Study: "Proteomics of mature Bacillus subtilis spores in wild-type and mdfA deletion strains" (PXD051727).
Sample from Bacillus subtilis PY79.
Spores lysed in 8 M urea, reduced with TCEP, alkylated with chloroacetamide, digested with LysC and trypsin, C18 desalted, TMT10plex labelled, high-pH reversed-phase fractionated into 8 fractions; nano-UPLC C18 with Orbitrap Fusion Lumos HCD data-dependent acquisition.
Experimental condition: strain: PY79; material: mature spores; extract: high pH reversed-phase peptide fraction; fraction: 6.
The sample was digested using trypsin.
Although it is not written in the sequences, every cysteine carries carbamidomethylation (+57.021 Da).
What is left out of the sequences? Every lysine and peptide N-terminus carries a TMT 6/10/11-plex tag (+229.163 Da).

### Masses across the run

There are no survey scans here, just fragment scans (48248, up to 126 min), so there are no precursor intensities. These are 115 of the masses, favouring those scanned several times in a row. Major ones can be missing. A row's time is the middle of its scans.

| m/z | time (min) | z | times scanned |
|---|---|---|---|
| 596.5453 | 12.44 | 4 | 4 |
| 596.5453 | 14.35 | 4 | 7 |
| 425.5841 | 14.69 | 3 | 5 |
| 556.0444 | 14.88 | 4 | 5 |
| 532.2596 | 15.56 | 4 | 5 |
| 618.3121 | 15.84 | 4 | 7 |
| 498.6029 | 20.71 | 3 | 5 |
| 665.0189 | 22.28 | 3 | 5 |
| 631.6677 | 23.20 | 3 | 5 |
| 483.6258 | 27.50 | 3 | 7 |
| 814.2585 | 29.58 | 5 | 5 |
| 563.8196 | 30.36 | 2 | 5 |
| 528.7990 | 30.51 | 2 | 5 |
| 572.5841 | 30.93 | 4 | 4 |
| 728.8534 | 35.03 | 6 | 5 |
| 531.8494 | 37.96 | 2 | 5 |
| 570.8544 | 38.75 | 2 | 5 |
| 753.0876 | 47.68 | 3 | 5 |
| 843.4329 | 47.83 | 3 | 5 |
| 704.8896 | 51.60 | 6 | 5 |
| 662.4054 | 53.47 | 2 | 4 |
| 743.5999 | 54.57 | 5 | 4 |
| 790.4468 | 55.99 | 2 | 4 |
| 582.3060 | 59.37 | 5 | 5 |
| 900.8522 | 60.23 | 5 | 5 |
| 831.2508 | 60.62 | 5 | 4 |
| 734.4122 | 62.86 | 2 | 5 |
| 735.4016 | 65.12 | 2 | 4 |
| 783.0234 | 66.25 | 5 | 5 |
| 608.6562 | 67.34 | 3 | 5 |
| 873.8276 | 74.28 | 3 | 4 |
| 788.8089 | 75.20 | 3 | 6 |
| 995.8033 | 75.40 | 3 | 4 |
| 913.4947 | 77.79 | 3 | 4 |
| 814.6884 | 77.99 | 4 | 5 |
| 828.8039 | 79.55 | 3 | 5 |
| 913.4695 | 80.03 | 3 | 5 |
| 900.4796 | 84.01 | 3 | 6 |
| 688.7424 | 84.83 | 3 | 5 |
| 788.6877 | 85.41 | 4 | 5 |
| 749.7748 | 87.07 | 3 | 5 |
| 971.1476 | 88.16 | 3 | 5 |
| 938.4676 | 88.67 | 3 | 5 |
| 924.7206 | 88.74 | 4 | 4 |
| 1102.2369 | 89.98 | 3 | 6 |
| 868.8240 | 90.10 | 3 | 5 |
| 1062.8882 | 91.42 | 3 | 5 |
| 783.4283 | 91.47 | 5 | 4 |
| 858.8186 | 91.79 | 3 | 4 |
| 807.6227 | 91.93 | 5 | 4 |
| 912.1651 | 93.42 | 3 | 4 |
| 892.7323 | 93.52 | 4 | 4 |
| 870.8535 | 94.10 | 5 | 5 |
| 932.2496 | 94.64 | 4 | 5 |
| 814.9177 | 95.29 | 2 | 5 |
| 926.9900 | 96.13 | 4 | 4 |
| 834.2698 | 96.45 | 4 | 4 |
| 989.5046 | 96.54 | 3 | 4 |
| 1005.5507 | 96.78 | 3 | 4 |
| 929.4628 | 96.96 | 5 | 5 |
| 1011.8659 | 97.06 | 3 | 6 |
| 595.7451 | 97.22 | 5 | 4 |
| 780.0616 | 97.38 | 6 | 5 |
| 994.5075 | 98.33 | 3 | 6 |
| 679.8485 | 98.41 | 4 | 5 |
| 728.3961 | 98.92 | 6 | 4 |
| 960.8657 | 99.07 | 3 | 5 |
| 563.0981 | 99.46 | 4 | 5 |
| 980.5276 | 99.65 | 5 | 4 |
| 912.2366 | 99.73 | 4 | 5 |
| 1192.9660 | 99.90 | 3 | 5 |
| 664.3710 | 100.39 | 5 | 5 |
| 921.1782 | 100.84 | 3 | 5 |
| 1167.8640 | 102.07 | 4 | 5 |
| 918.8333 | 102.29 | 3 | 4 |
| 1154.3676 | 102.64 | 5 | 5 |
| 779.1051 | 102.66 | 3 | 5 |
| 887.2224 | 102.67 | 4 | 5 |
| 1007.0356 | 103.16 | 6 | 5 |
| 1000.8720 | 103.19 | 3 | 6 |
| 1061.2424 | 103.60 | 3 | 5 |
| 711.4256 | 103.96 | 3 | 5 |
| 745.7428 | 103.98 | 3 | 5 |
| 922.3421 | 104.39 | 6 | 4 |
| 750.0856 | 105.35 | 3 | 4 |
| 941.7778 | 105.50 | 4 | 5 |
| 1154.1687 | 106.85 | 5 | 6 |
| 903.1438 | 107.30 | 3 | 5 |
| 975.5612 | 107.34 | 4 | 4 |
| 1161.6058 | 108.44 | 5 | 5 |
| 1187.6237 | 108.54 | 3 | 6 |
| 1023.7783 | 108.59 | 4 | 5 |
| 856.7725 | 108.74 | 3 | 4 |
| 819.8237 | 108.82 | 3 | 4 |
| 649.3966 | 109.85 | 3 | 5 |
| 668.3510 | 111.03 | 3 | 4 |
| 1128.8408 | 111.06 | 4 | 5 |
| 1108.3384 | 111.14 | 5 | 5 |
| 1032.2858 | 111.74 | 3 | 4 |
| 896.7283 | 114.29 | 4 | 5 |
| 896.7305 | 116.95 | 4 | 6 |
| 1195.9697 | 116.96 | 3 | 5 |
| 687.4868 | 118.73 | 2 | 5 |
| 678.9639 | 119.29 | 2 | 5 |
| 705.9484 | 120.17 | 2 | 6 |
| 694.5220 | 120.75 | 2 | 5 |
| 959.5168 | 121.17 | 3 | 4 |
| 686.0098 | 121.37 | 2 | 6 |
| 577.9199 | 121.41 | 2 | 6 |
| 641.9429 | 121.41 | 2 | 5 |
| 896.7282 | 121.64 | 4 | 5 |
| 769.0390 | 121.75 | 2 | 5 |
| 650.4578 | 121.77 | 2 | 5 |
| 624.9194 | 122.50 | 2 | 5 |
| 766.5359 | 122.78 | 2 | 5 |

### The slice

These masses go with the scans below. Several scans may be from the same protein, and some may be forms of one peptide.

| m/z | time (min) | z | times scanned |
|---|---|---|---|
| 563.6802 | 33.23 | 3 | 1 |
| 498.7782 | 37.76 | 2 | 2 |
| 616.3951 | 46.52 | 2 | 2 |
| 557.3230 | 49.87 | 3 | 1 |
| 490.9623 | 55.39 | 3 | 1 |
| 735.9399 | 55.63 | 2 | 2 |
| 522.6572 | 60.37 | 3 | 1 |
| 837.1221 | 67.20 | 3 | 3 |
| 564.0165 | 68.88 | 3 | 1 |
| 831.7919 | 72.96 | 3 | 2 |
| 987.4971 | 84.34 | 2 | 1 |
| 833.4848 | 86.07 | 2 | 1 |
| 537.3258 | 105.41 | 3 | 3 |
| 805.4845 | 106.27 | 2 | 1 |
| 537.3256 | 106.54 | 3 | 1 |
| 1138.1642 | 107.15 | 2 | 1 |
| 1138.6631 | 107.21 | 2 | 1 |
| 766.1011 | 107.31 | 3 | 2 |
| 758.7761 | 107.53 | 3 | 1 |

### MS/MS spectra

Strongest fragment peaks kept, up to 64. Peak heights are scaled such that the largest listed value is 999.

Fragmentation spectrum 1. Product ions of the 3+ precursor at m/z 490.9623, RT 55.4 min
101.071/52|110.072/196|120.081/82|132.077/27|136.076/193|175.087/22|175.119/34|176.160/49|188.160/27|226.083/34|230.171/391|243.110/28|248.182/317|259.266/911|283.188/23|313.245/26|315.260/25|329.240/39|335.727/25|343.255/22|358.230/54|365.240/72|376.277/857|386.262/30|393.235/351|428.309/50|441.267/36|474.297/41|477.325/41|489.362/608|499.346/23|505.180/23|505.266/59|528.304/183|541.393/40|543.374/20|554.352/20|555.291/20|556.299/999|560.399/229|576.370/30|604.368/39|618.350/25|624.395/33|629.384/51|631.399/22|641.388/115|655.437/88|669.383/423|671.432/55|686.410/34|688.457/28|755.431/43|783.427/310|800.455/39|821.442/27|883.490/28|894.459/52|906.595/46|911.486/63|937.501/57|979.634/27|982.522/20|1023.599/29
Peak labels: y1 = 376.28, y2 = 489.36, y3 = 560.40, y4 = 688.46, b1 = 393.24, b2 = 556.30, b3 = 669.38, b4 = 783.43, b5 = 911.49, b6 = 982.52, y3-NH3 = 543.37, y4-NH3 = 671.43, b5-NH3 = 894.46, a1 = 365.24, a2 = 528.30, a3 = 641.39, a4 = 755.43, a5 = 883.49, int(NQ) = 243.11, immonium Q = 101.07, immonium Y = 136.08, intact tag = 230.17
Peptide call: YYINQAIK
Assignment confidence: 99%
Source protein: Cell shape-determining protein MreB (mreB, Q01465)

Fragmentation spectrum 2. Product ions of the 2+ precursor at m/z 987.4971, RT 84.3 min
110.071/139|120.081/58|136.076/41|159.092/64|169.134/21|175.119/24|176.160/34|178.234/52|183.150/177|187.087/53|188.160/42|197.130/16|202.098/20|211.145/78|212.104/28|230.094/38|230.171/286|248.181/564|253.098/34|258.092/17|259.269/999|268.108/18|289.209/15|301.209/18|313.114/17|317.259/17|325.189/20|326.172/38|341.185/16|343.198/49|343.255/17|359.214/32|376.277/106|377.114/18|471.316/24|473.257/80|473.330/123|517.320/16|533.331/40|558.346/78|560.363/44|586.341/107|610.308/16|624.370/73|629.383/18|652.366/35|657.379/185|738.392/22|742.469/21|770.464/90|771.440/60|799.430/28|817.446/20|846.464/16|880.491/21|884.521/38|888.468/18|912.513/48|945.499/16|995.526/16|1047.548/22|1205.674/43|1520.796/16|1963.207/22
Peak labels: nothing assigned
Peptide call: no reliable match
Seems to contain ions of: ENIALPNLSSFSPK (2+, m/z 988.07): y1 = 376.28, b2 = 473.26, y2 = 473.33, y3 = 560.36, b3 = 586.34, b4 = 657.38, b5 = 770.46, y9 = 1205.67

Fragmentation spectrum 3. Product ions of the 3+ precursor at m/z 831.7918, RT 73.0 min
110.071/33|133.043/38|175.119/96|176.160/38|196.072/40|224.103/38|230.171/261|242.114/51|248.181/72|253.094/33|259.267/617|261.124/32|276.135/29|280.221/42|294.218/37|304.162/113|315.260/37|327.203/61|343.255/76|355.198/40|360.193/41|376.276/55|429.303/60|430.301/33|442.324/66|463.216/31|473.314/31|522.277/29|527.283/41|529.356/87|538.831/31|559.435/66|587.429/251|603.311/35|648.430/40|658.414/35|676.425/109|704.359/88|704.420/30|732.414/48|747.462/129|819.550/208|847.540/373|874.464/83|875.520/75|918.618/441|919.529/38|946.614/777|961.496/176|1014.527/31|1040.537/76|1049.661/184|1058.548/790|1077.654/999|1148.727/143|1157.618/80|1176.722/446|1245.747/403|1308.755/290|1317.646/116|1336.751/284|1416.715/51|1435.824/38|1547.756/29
Peak labels: y1 = 175.12, y2 = 304.16, y5 = 603.31, y6 = 704.36, y8 = 874.46, y9 = 961.50, y10 = 1058.55, y11 = 1157.62, y12 = 1317.65, y13 = 1416.72, y14 = 1547.76, b1 = 587.43, b1++ = 294.22, b3 = 847.54, b4 = 946.61, b5 = 1077.65, b6 = 1176.72, b7 = 1336.75, b8 = 1435.82, y10-H2O = 1040.54, a1 = 559.44, a3 = 819.55, a4 = 918.62, a5 = 1049.66, a6 = 1148.73, a7 = 1308.76, int(PSG-H2O) = 224.10, int(PSG) = 242.11, int(PY) = 261.12, int(PSGI) = 355.20, int(PYV) = 360.19, int(PSGITA) = 527.28, immonium C(cam) = 133.04, intact tag = 230.17
Peptide call: KPYVMVCVPSGITAVEER
Assignment confidence: 99%
Source protein: Cell shape-determining protein MreB (mreB, Q01465)

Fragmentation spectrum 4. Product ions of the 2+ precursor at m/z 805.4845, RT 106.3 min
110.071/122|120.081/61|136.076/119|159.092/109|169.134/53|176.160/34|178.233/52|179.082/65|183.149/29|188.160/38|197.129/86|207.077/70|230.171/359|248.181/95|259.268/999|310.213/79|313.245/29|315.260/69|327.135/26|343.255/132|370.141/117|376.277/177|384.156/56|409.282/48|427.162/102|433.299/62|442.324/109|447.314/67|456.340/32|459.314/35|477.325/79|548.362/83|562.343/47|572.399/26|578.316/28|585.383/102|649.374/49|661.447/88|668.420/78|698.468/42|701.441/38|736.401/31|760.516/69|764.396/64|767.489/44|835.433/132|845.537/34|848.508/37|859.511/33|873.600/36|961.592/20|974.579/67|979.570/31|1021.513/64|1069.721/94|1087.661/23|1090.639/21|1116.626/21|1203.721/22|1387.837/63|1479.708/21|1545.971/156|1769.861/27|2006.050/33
Peak labels: y1 = 376.28, b1 = 343.26, b2 = 456.34, b3 = 585.38, b4 = 698.47, b5 = 845.54, b6 = 974.58, b7 = 1087.66, y2-CH4SO = 459.31, y3-CH4SO = 572.40, y4-CH4SO = 701.44, y5-CH4SO = 848.51, y6-CH4SO = 961.59, y7-CH4SO = 1090.64, y8-CH4SO = 1203.72, a1 = 315.26, immonium F = 120.08, intact tag = 230.17
Peptide call: LLEIFELM[Oxidation]K
Assignment confidence: 90%
Source protein: Probable RNA methyltransferase YabB (yabB, P37543)

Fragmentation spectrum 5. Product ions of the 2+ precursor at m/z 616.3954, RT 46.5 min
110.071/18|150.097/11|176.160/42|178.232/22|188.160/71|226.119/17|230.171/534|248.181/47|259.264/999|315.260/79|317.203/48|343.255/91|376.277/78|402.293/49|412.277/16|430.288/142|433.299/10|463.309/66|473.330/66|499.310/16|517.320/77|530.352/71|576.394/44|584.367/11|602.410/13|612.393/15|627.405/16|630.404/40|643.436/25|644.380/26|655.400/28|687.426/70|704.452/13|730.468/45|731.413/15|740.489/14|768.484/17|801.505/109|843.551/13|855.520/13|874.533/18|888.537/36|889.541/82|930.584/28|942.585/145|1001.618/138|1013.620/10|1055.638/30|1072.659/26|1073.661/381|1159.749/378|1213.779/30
Peak labels: y1 = 376.28, y2 = 463.31, y3 = 576.39, y4 = 704.45, y5 = 801.51, y6 = 888.54, b1 = 343.26, b2 = 430.29, b4 = 655.40, b5 = 768.48, b6 = 855.52, y4-NH3 = 687.43, b2-H2O = 412.28, a1 = 315.26, a2 = 402.29, a4 = 627.41, a5 = 740.49, intact tag = 230.17, y6 iso1 = 889.54
Peptide call: LSPQLSK isolated at M+1
Assignment confidence: 99%
Source protein: Cyclic-di-AMP phosphodiesterase PgpH (pgpH, P46344)

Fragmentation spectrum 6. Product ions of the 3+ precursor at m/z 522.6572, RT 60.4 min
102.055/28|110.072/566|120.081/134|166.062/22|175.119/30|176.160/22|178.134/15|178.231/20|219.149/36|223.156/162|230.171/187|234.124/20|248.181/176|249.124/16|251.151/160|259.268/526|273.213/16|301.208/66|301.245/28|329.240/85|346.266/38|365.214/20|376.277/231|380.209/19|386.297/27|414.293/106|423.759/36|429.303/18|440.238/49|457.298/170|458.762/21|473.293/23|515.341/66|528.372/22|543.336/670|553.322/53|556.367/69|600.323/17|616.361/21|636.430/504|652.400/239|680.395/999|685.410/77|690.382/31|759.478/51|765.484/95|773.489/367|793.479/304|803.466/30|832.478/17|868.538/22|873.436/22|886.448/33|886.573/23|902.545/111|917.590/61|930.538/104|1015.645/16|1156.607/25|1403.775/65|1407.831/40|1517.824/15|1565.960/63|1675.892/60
Peak labels: y1 = 376.28, y3 = 636.43, y4 = 773.49, y5 = 886.57, b1 = 301.21, b2 = 414.29, b3 = 543.34, b4 = 680.40, b5 = 793.48, b6 = 930.54, a1 = 273.21, a2 = 386.30, a3 = 515.34, a4 = 652.40, a5 = 765.48, a6 = 902.55, parent = 1565.96, int(HI-CO) = 223.16, int(HI) = 251.15, immonium E = 102.06, immonium H = 110.07, immonium F = 120.08, intact tag = 230.17
Peptide call: ALEHIHLFK
Assignment confidence: 99%
Source protein: Cell shape-determining protein MreB (mreB, Q01465)

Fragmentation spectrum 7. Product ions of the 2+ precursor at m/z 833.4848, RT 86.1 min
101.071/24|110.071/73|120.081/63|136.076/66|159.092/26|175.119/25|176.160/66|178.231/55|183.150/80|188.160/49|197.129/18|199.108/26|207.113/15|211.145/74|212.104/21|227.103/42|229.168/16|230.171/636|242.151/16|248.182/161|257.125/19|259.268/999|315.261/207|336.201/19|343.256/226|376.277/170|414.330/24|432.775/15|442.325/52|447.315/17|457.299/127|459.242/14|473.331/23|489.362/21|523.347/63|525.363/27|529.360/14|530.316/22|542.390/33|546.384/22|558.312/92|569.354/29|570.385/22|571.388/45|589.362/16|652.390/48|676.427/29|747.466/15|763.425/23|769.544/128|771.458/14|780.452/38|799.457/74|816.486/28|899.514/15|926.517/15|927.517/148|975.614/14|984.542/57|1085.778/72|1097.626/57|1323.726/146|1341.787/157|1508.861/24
Peak labels: y1 = 376.28, y2 = 523.35, y3 = 652.39, y4 = 780.45, y5 = 927.52, y6 = 984.54, y7 = 1097.63, y9 = 1323.73, b1 = 343.26, b3 = 569.35, y4-NH3 = 763.43, a1 = 315.26, immonium Q = 101.07, immonium F = 120.08, intact tag = 230.17
Peptide call: IPELGFQEFK
Assignment confidence: 99%
Source protein: N-acetyldiaminopimelate deacetylase (ykuR, O34916)

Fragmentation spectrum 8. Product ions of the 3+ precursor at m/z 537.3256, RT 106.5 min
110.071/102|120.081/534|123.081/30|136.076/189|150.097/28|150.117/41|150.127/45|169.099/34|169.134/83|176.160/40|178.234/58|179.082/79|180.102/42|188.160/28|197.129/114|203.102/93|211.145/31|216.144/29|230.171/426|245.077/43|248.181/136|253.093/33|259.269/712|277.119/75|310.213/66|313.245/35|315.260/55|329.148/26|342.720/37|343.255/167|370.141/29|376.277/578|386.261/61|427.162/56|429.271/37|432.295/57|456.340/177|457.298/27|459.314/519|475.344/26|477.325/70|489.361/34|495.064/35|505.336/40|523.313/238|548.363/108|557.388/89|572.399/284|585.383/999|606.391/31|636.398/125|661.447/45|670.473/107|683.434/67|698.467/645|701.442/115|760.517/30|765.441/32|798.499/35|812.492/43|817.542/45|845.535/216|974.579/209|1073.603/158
Same neutral mass as scan 4, at another charge and at about the same time. Shared peaks include scan 4's b1, b2, b3, b4, b5, b6 and y1.
Peak labels: y1 = 376.28, y2 = 523.31, y3 = 636.40, y4 = 765.44, b1 = 343.26, b2 = 456.34, b3 = 585.38, b4 = 698.47, b5 = 845.54, b6 = 974.58, y2-CH4SO = 459.31, y3-CH4SO = 572.40, y4-CH4SO = 701.44, a1 = 315.26, a3 = 557.39, a4 = 670.47, a5 = 817.54, int(FE) = 277.12, immonium F = 120.08, intact tag = 230.17
Peptide call: LLEIFELM[Oxidation]K
Assignment confidence: 99%
Source protein: Probable RNA methyltransferase YabB (yabB, P37543)

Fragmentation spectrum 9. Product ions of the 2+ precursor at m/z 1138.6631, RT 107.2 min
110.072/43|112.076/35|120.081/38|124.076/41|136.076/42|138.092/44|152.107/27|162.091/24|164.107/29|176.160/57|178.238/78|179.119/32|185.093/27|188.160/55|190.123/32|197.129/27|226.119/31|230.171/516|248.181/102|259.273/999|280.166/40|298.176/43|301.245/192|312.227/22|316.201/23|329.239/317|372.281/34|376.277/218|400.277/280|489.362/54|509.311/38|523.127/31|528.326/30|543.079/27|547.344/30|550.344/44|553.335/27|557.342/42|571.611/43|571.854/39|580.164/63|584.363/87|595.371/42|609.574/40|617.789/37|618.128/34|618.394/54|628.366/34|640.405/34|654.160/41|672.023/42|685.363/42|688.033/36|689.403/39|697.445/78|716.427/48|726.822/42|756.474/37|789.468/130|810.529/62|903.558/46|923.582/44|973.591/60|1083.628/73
Peak labels: y1 = 376.28, y2 = 489.36, y5 = 789.47, y7 = 973.59, b1 = 329.24, b2 = 400.28, b4 = 584.36, b5 = 697.45, b6 = 810.53, b9 = 1083.63, a1 = 301.25, a2 = 372.28, int(PSI-H2O) = 280.17, int(PSI) = 298.18, immonium F = 120.08, intact tag = 230.17
Peptide call: VAPSILSADFAALGNEIK isolated at M+2
Assignment confidence: 99%
Source protein: Ribulose-phosphate 3-epimerase (rpe, O34557)

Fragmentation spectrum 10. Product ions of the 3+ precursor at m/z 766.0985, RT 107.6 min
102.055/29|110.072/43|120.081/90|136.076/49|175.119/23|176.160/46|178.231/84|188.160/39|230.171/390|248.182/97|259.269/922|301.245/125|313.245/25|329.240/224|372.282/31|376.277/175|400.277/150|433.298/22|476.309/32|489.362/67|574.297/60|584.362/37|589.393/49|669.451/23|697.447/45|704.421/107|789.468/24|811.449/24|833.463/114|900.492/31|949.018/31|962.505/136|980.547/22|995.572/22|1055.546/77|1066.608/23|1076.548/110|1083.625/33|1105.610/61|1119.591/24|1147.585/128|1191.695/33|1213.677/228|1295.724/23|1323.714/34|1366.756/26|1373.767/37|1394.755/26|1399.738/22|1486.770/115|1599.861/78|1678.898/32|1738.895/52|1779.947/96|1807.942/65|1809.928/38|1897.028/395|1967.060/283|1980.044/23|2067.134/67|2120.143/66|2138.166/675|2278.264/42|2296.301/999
Peak labels: y1 = 376.28, y2 = 489.36, y5 = 789.47, y9 = 1191.70, y11 = 1399.74, y12 = 1486.77, y13 = 1599.86, y15++ = 900.49, y16 = 1897.03, y16++ = 949.02, b1 = 329.24, b2 = 400.28, b4 = 584.36, b5 = 697.45, b9 = 1105.61, b11 = 1323.71, b12 = 1394.76, b15 = 1678.90, b16 = 1807.94, a1 = 301.25, a2 = 372.28, a5 = 669.45, a11 = 1295.72, a12 = 1366.76, a16 = 1779.95, parent = 2296.30, immonium E = 102.06, immonium F = 120.08, intact tag = 230.17
Peptide call: VAPSILSADFAALGNEIK with a sodium ion in place of a proton (+21.982 Da); the site is not settled
Assignment confidence: 90%
Source protein: Ribulose-phosphate 3-epimerase (rpe, O34557)

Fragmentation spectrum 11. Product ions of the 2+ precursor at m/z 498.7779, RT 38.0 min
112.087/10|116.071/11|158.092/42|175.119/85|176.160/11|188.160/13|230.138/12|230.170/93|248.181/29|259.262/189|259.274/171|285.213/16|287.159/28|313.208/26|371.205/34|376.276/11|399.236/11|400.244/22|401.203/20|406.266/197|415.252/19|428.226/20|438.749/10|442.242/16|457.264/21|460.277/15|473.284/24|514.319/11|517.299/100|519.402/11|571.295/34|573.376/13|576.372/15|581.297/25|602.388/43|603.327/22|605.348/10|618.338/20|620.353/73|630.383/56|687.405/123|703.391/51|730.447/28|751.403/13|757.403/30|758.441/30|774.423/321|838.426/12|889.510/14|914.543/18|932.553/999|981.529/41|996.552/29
Peak labels: y1 = 175.12, y5 = 473.28, y6 = 620.35, b3 = 581.30, b5 = 751.40, y1-NH3 = 158.09, y4-NH3 = 399.24, y6-NH3 = 603.33, b2-CH4SO = 460.28, b3-CH4SO = 517.30, b4-CH4SO = 630.38, b5-CH4SO = 687.41, b6-CH4SO = 758.44, parent = 996.55, immonium R-NH3 = 112.09, intact tag = 230.17
Peptide call: M[Oxidation]FGIGAR
Assignment confidence: 90%
Source protein: Cell shape-determining protein MreB (mreB, Q01465)

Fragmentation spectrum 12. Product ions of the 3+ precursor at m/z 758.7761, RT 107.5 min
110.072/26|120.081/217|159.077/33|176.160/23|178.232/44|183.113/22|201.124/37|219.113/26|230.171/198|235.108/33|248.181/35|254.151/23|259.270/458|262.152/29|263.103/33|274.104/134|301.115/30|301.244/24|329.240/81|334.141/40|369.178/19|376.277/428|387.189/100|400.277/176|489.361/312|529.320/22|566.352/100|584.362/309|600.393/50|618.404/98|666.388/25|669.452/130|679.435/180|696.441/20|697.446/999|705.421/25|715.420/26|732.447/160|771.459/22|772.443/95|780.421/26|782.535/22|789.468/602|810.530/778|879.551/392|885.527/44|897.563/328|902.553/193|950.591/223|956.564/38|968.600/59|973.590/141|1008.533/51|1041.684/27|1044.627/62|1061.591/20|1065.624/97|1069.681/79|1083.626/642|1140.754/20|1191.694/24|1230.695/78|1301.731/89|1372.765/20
Compared with scan 10, the neutral mass is about 21.97 Da lighter. Recurring here: scan 10's b1, b2, b4, b5, y1, y2, y5 and y9. Shifted by that mass: scan 10's b9 to 1083.63, b11 to 1301.73, b12 to 1372.77.
Peak labels: y1 = 376.28, y2 = 489.36, y3 = 618.40, y4 = 732.45, y5 = 789.47, y6 = 902.55, y7 = 973.59, y8 = 1044.63, y9 = 1191.69, b1 = 329.24, b2 = 400.28, b4 = 584.36, b5 = 697.45, b6 = 810.53, b7 = 897.56, b8 = 968.60, b9 = 1083.63, b10 = 1230.70, b11 = 1301.73, b12 = 1372.77, y3-H2O = 600.39, y4-NH3 = 715.42, y5-H2O = 771.46, y5-NH3 = 772.44, y6-NH3 = 885.53, y7-NH3 = 956.56, b4-H2O = 566.35, b5-H2O = 679.44, b7-H2O = 879.55, b8-H2O = 950.59, b9-H2O = 1065.62, a1 = 301.24, a5 = 669.45, a6 = 782.54, int(SA) = 159.08, int(SI-H2O) = 183.11, int(SI) = 201.12, int(FA) = 219.11, int(DF-CO) = 235.11, int(DF) = 263.10, int(SAD) = 274.10, int(GNE) = 301.12, int(ADF) = 334.14, int(LSAD) = 387.19, immonium F = 120.08, intact tag = 230.17
Peptide call: VAPSILSADFAALGNEIK
Assignment confidence: 99%
Source protein: Ribulose-phosphate 3-epimerase (rpe, O34557)

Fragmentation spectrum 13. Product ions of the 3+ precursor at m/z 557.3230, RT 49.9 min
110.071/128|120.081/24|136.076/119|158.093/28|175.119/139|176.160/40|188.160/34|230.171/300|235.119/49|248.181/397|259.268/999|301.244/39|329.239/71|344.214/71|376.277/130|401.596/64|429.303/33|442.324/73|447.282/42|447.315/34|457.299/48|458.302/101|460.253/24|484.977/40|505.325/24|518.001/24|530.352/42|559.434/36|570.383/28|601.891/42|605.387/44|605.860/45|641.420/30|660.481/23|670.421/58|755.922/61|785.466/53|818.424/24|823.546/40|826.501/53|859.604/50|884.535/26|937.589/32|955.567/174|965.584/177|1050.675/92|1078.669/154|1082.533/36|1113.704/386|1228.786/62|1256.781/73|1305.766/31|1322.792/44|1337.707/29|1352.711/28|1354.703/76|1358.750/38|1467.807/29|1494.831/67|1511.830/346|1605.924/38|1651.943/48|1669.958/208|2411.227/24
Peak labels: y1 = 175.12, y4 = 460.25, y7 = 818.42, y9 = 1082.53, b4 = 965.58, b5 = 1078.67, b7 = 1322.79, b9 = 1494.83, y1-NH3 = 158.09, b7-NH3 = 1305.77, a1 = 559.43, a2 = 660.48, a3 = 823.55, a4 = 937.59, a5 = 1050.68, immonium Y = 136.08, intact tag = 230.17
Peptide call: KTYNLMIGDR isolated at M+1
Assignment confidence: 99%
Source protein: Cell shape-determining protein MreB (mreB, Q01465)

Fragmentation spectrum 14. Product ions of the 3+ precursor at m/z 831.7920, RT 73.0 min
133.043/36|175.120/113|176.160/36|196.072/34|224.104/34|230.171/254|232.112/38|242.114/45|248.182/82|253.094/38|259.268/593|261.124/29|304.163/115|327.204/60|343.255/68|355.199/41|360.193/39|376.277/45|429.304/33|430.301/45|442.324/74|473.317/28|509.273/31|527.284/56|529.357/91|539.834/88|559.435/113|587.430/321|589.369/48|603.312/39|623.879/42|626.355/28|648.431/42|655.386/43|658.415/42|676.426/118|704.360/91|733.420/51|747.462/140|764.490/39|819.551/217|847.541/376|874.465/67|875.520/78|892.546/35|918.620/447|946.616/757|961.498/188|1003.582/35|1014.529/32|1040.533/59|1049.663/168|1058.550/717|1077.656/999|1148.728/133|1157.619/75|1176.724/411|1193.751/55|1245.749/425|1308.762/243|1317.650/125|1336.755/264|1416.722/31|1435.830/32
Same precursor as scan 3 and at about the same time. Recurring here: scan 3's y5, y6, y8, y9, y10, y11, y12 and y13.
Peak labels: y1 = 175.12, y2 = 304.16, y5 = 603.31, y6 = 704.36, y8 = 874.47, y9 = 961.50, y10 = 1058.55, y11 = 1157.62, y12 = 1317.65, y13 = 1416.72, b1 = 587.43, b3 = 847.54, b4 = 946.62, b5 = 1077.66, b6 = 1176.72, b7 = 1336.76, b8 = 1435.83, y10-H2O = 1040.53, a1 = 559.44, a3 = 819.55, a4 = 918.62, a5 = 1049.66, a6 = 1148.73, a7 = 1308.76, int(PSG-H2O) = 224.10, int(PSG) = 242.11, int(PY) = 261.12, int(PSGI) = 355.20, int(PYV) = 360.19, int(PSGITA) = 527.28, immonium C(cam) = 133.04, intact tag = 230.17
Peptide call: KPYVMVCVPSGITAVEER
Assignment confidence: 99%
Source protein: Cell shape-determining protein MreB (mreB, Q01465)

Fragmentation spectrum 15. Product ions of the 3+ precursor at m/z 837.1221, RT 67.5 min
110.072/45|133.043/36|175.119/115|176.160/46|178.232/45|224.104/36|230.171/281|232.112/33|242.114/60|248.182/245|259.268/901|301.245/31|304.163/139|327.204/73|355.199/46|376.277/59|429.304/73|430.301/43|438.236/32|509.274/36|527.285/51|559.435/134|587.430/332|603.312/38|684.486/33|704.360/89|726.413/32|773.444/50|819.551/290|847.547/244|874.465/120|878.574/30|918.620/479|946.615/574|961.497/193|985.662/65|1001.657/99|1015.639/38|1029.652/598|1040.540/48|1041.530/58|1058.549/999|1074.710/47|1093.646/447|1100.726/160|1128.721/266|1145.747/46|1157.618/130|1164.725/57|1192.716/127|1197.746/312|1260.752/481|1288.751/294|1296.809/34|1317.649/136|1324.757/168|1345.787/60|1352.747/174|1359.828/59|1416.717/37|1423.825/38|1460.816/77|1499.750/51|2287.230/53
Relative to scan 14, the neutral mass is about 15.99 Da heavier. Shared peaks include that scan's y5, y6, y8, y9, y10, y11, y12 and y13. Shifted by that mass: that scan's b5 to 1093.65, b6 to 1192.72, b7 to 1352.75.
Peak labels: y1 = 175.12, y2 = 304.16, y5 = 603.31, y6 = 704.36, y8 = 874.47, y9 = 961.50, y10 = 1058.55, y11 = 1157.62, y12 = 1317.65, y13 = 1416.72, b1 = 587.43, b2 = 684.49, b3 = 847.55, b4 = 946.62, b5 = 1093.65, b6 = 1192.72, b7 = 1352.75, b8++ = 726.41, y10-H2O = 1040.54, y10-NH3 = 1041.53, y14-CH4SO = 1499.75, b5-CH4SO = 1029.65, b6-CH4SO = 1128.72, b7-CH4SO = 1288.75, a1 = 559.44, a3 = 819.55, a4 = 918.62, a6 = 1164.73, a7 = 1324.76, int(PSG-H2O) = 224.10, int(PSG) = 242.11, int(PSGI) = 355.20, int(PSGITA) = 527.29, immonium C(cam) = 133.04, intact tag = 230.17
Peptide call: KPYVM[Oxidation]VCVPSGITAVEER
Assignment confidence: 99%
Source protein: Cell shape-determining protein MreB (mreB, Q01465)

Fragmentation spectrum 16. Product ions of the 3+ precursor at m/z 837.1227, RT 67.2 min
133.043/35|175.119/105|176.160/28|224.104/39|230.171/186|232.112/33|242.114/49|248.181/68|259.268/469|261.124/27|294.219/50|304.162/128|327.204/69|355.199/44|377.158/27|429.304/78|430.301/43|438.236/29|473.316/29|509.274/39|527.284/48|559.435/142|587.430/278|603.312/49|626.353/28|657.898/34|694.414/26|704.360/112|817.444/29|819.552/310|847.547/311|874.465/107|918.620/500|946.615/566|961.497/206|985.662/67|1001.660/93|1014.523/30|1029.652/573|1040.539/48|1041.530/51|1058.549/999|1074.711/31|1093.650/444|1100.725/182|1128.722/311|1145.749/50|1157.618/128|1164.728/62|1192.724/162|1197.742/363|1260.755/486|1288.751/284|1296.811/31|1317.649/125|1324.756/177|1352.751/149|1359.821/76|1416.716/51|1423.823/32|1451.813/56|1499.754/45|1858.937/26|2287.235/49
Same precursor as scan 15 and at about the same time. Shared peaks include that scan's y5, y6, y8, y9, y10, y11, y12 and y13.
Peak labels: y1 = 175.12, y2 = 304.16, y5 = 603.31, y6 = 704.36, y7 = 817.44, y8 = 874.47, y9 = 961.50, y10 = 1058.55, y11 = 1157.62, y12 = 1317.65, y13 = 1416.72, b1 = 587.43, b1++ = 294.22, b3 = 847.55, b4 = 946.62, b5 = 1093.65, b6 = 1192.72, b7 = 1352.75, b8 = 1451.81, y10-H2O = 1040.54, y10-NH3 = 1041.53, y14-CH4SO = 1499.75, y17-CH4SO = 1858.94, b5-CH4SO = 1029.65, b6-CH4SO = 1128.72, b7-CH4SO = 1288.75, a1 = 559.44, a3 = 819.55, a4 = 918.62, a6 = 1164.73, a7 = 1324.76, a8 = 1423.82, int(PSG-H2O) = 224.10, int(PSG) = 242.11, int(PY) = 261.12, int(PSGI) = 355.20, int(PSGITA) = 527.28, immonium C(cam) = 133.04, intact tag = 230.17
Peptide call: KPYVM[Oxidation]VCVPSGITAVEER
Assignment confidence: 99%
Source protein: Cell shape-determining protein MreB (mreB, Q01465)

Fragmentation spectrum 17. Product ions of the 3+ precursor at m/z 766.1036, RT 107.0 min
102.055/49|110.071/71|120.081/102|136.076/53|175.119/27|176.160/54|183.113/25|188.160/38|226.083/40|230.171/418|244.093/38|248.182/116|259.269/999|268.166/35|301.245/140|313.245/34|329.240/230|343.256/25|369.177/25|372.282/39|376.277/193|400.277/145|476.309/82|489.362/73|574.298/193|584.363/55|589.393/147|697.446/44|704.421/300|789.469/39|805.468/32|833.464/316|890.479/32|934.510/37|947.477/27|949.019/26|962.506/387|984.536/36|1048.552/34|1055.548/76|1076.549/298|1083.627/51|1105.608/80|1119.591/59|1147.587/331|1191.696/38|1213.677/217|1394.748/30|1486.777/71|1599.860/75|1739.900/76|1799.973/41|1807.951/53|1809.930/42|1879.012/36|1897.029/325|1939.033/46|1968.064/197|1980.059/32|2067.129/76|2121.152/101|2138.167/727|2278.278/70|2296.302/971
Same precursor as scan 10. Shared peaks include that scan's y1, y2, y5, y9, y12, y13, y16 and y16++.
Peak labels: y1 = 376.28, y2 = 489.36, y5 = 789.47, y9 = 1191.70, y12 = 1486.78, y13 = 1599.86, y15 = 1799.97, y16 = 1897.03, y16++ = 949.02, y17 = 1968.06, y17++ = 984.54, b1 = 329.24, b2 = 400.28, b4 = 584.36, b5 = 697.45, b9 = 1105.61, b12 = 1394.75, b16 = 1807.95, y16-H2O = 1879.01, a1 = 301.25, a2 = 372.28, parent = 2296.30, immonium E = 102.06, immonium F = 120.08, intact tag = 230.17
Peptide call: VAPSILSADFAALGNEIK, carrying a sodium ion in place of a proton (+21.982 Da) at an undetermined site
Assignment confidence: 90%
Source protein: Ribulose-phosphate 3-epimerase (rpe, O34557)

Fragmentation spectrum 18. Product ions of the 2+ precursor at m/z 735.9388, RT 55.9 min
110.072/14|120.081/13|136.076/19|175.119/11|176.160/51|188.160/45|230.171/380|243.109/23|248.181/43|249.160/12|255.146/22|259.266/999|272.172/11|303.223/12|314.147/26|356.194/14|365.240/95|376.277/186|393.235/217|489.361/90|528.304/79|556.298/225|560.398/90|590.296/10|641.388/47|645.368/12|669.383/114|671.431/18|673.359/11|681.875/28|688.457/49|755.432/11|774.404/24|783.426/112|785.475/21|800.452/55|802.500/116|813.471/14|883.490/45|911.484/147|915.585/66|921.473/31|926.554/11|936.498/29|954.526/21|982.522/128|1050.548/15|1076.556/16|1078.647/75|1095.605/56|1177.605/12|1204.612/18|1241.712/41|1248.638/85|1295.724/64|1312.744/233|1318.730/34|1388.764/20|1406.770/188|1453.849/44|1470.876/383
The same neutral mass as scan 1, at another charge and at about the same time. The peaks in common include that scan's b3, b4, b5, b6, y1, y2, y3 and y4.
Peak labels: y1 = 376.28, y2 = 489.36, y3 = 560.40, y4 = 688.46, y5 = 802.50, y6 = 915.59, y7 = 1078.65, b1 = 393.24, b2 = 556.30, b3 = 669.38, b4 = 783.43, b5 = 911.48, b6 = 982.52, b7 = 1095.61, y4-NH3 = 671.43, y5-NH3 = 785.48, a1 = 365.24, a2 = 528.30, a3 = 641.39, a4 = 755.43, a5 = 883.49, a6 = 954.53, parent = 1470.88, int(NQA) = 314.15, int(INQ) = 356.19, immonium Y = 136.08, intact tag = 230.17
Peptide call: YYINQAIK
Assignment confidence: 99%
Source protein: Cell shape-determining protein MreB (mreB, Q01465)

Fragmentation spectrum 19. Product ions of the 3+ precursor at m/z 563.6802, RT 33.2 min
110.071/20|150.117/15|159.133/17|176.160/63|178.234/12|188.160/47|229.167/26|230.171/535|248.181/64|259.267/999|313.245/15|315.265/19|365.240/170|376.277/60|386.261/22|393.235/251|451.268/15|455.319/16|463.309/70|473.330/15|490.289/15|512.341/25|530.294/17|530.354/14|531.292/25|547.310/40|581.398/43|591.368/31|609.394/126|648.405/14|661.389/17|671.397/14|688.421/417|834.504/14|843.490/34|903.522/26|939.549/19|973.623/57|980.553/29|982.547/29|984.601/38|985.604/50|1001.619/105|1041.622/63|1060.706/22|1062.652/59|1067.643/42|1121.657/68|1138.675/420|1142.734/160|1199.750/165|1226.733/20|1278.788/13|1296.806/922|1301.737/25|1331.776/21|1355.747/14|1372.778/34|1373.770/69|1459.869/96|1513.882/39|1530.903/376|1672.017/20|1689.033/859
Peak labels: y1 = 376.28, y2 = 463.31, y3 = 591.37, y4 = 688.42, y6 = 1142.73, y7 = 1199.75, y8 = 1296.81, b1 = 393.24, b2 = 490.29, b3 = 547.31, b5 = 1001.62, b7 = 1226.73, y4-NH3 = 671.40, y8-H2O = 1278.79, b5-NH3 = 984.60, a1 = 365.24, a5 = 973.62, parent = 1689.03, int(GPK) = 512.34, int(PGPK) = 609.39, int(PGPKPQ) = 834.50, intact tag = 230.17
Peptide call: YPGPKPQSK
Assignment confidence: 99%
Source protein: Cyclic-di-AMP phosphodiesterase PgpH (pgpH, P46344)

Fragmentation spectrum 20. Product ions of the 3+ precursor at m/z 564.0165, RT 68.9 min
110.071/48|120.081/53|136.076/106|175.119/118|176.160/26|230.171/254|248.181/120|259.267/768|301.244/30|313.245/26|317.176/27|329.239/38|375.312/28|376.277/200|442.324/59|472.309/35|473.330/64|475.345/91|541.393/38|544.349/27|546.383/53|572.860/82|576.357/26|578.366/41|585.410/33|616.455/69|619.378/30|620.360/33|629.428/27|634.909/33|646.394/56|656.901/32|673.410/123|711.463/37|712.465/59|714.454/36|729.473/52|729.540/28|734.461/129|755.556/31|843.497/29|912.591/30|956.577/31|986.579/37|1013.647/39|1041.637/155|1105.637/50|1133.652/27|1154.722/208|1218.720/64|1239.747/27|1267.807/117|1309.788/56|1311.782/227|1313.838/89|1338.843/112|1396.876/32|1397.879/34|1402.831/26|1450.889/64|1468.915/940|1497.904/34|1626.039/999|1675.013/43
Peak labels: y1 = 175.12, y5 = 585.41, y6 = 714.45, y7 = 843.50, y8 = 956.58, y9 = 1313.84, b2 = 734.46, b5 = 1105.64, b6 = 1218.72, b8 = 1402.83, b4-CH4SO = 912.59, b5-CH4SO = 1041.64, b6-CH4SO = 1154.72, b7-CH4SO = 1267.81, b8-CH4SO = 1338.84, b9-H2O = 1497.90, intact tag = 230.17
Peptide call: M[Oxidation]KIEELIAIR
Assignment confidence: 90%
Source protein: N-acetyldiaminopimelate deacetylase (ykuR, O34916)

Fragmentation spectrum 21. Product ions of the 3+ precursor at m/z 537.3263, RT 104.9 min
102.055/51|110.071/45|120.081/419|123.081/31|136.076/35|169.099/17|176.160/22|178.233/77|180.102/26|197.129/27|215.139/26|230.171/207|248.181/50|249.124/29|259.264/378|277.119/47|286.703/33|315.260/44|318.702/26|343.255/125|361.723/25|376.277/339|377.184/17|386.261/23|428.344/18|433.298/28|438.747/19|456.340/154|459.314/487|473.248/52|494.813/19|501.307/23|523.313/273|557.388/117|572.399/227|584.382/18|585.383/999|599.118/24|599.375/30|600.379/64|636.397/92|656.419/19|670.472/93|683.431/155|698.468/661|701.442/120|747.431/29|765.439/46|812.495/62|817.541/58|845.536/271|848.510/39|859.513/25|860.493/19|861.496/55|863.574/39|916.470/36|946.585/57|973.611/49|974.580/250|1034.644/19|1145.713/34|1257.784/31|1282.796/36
The same precursor as scan 8, but 2 min earlier. Shared peaks include that scan's b3, b4, b5, b6, y1, y2, y3 and y4.
Peak labels: y1 = 376.28, y2 = 523.31, y3 = 636.40, y3++ = 318.70, y4 = 765.44, b1 = 343.26, b2 = 456.34, b3 = 585.38, b4 = 698.47, b5 = 845.54, b6 = 974.58, y2-CH4SO = 459.31, y3-CH4SO = 572.40, y3-CH4SO++ = 286.70, y4-CH4SO = 701.44, y4-H2O = 747.43, y5-CH4SO = 848.51, a1 = 315.26, a2 = 428.34, a3 = 557.39, a4 = 670.47, a5 = 817.54, a6 = 946.59, int(FE-CO) = 249.12, int(FE) = 277.12, immonium E = 102.06, immonium F = 120.08, intact tag = 230.17
Peptide call: LLEIFELM[Oxidation]K
Assignment confidence: 99%
Source protein: Probable RNA methyltransferase YabB (yabB, P37543)

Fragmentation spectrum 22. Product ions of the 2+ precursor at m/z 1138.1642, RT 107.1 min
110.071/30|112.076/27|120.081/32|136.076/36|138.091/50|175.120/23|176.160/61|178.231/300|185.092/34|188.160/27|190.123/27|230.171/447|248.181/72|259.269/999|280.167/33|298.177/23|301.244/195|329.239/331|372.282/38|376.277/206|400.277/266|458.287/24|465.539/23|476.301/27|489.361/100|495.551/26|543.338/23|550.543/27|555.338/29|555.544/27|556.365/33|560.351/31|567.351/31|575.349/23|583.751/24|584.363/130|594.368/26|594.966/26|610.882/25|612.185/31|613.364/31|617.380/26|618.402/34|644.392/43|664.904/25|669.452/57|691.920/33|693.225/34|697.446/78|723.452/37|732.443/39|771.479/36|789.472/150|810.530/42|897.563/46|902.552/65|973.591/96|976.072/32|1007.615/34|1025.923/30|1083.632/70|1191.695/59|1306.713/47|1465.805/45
Peak labels: y1 = 376.28, y2 = 489.36, y3 = 618.40, y4 = 732.44, y5 = 789.47, y6 = 902.55, y7 = 973.59, y9 = 1191.70, y10 = 1306.71, b1 = 329.24, b2 = 400.28, b4 = 584.36, b5 = 697.45, b6 = 810.53, b7 = 897.56, b9 = 1083.63, a1 = 301.24, a2 = 372.28, a4 = 556.37, a5 = 669.45, int(PSI-H2O) = 280.17, int(PSI) = 298.18, immonium F = 120.08, intact tag = 230.17
Peptide call: VAPSILSADFAALGNEIK isolated at M+1
Assignment confidence: 99%
Source protein: Ribulose-phosphate 3-epimerase (rpe, O34557)

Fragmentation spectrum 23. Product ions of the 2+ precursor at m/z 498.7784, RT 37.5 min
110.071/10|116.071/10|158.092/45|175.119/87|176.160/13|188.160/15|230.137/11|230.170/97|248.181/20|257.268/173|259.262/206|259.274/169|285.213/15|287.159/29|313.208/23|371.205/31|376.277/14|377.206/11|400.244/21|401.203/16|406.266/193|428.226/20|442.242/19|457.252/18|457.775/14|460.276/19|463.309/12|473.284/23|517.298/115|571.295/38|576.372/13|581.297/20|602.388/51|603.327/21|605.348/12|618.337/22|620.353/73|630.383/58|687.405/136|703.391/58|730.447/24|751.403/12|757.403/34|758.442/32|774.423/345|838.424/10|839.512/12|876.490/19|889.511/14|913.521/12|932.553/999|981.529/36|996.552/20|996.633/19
The same precursor as scan 11. The peaks in common include that scan's b3, b5, y1, y5 and y6.
Peak labels: y1 = 175.12, y5 = 473.28, y6 = 620.35, b1 = 377.21, b3 = 581.30, b5 = 751.40, y1-NH3 = 158.09, y6-NH3 = 603.33, b2-CH4SO = 460.28, b3-CH4SO = 517.30, b4-CH4SO = 630.38, b5-CH4SO = 687.41, b6-CH4SO = 758.44, parent = 996.55, intact tag = 230.17
Peptide call: M[Oxidation]FGIGAR
Assignment confidence: 90%
Source protein: Cell shape-determining protein MreB (mreB, Q01465)

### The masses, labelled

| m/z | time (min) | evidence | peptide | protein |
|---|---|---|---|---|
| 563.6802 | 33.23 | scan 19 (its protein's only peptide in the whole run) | YPGPKPQSK | pgpH (rests on one peptide) |
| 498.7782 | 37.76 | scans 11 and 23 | M[Oxidation]FGIGAR | mreB |
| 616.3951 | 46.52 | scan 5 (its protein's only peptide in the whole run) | LSPQLSK isolated at M+1 | pgpH (rests on one peptide) |
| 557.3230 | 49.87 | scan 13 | KTYNLMIGDR isolated at M+1 | mreB |
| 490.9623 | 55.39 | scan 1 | YYINQAIK | mreB |
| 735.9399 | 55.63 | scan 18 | YYINQAIK | mreB |
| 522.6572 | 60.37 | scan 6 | ALEHIHLFK | mreB |
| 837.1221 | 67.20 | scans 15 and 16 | KPYVM[Oxidation]VCVPSGITAVEER | mreB |
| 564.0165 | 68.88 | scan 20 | M[Oxidation]KIEELIAIR | ykuR |
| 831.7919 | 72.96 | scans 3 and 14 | KPYVMVCVPSGITAVEER | mreB |
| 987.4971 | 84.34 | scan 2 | unlabelled | - |
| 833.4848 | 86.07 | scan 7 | IPELGFQEFK | ykuR |
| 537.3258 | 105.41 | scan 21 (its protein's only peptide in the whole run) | LLEIFELM[Oxidation]K | yabB (rests on one peptide) |
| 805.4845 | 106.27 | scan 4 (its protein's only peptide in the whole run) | LLEIFELM[Oxidation]K | yabB (rests on one peptide) |
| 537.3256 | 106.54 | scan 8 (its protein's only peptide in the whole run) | LLEIFELM[Oxidation]K | yabB (rests on one peptide) |
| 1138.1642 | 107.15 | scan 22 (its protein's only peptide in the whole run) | VAPSILSADFAALGNEIK isolated at M+1 | rpe (rests on one peptide) |
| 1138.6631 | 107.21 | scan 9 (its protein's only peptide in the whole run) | VAPSILSADFAALGNEIK isolated at M+2 | rpe (rests on one peptide) |
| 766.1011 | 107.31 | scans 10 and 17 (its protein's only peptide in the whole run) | VAPSILSADFAALGNEIK with a sodium ion in place of a proton (+21.982 Da); the site is not settled | rpe (rests on one peptide) |
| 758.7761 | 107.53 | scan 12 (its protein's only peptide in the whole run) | VAPSILSADFAALGNEIK | rpe (rests on one peptide) |

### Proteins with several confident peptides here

- Scans 1, 3, 6, 11, 13, 14, 15, 16, 18 and 23: 5 peptides of Cell shape-determining protein MreB (mreB, Q01465). These scans cover residues 1-7, 85-92, 100-117, 197-206 and 325-333 of its 337 residues.
- Scans 5 and 19: 2 peptides of Cyclic-di-AMP phosphodiesterase PgpH (pgpH, P46344). These scans cover residues 558-564 and 621-629 of its 711 residues.
- Scans 7 and 20: 2 peptides of N-acetyldiaminopimelate deacetylase (ykuR, O34916). These scans cover residues 1-10 and 16-25 of its 374 residues.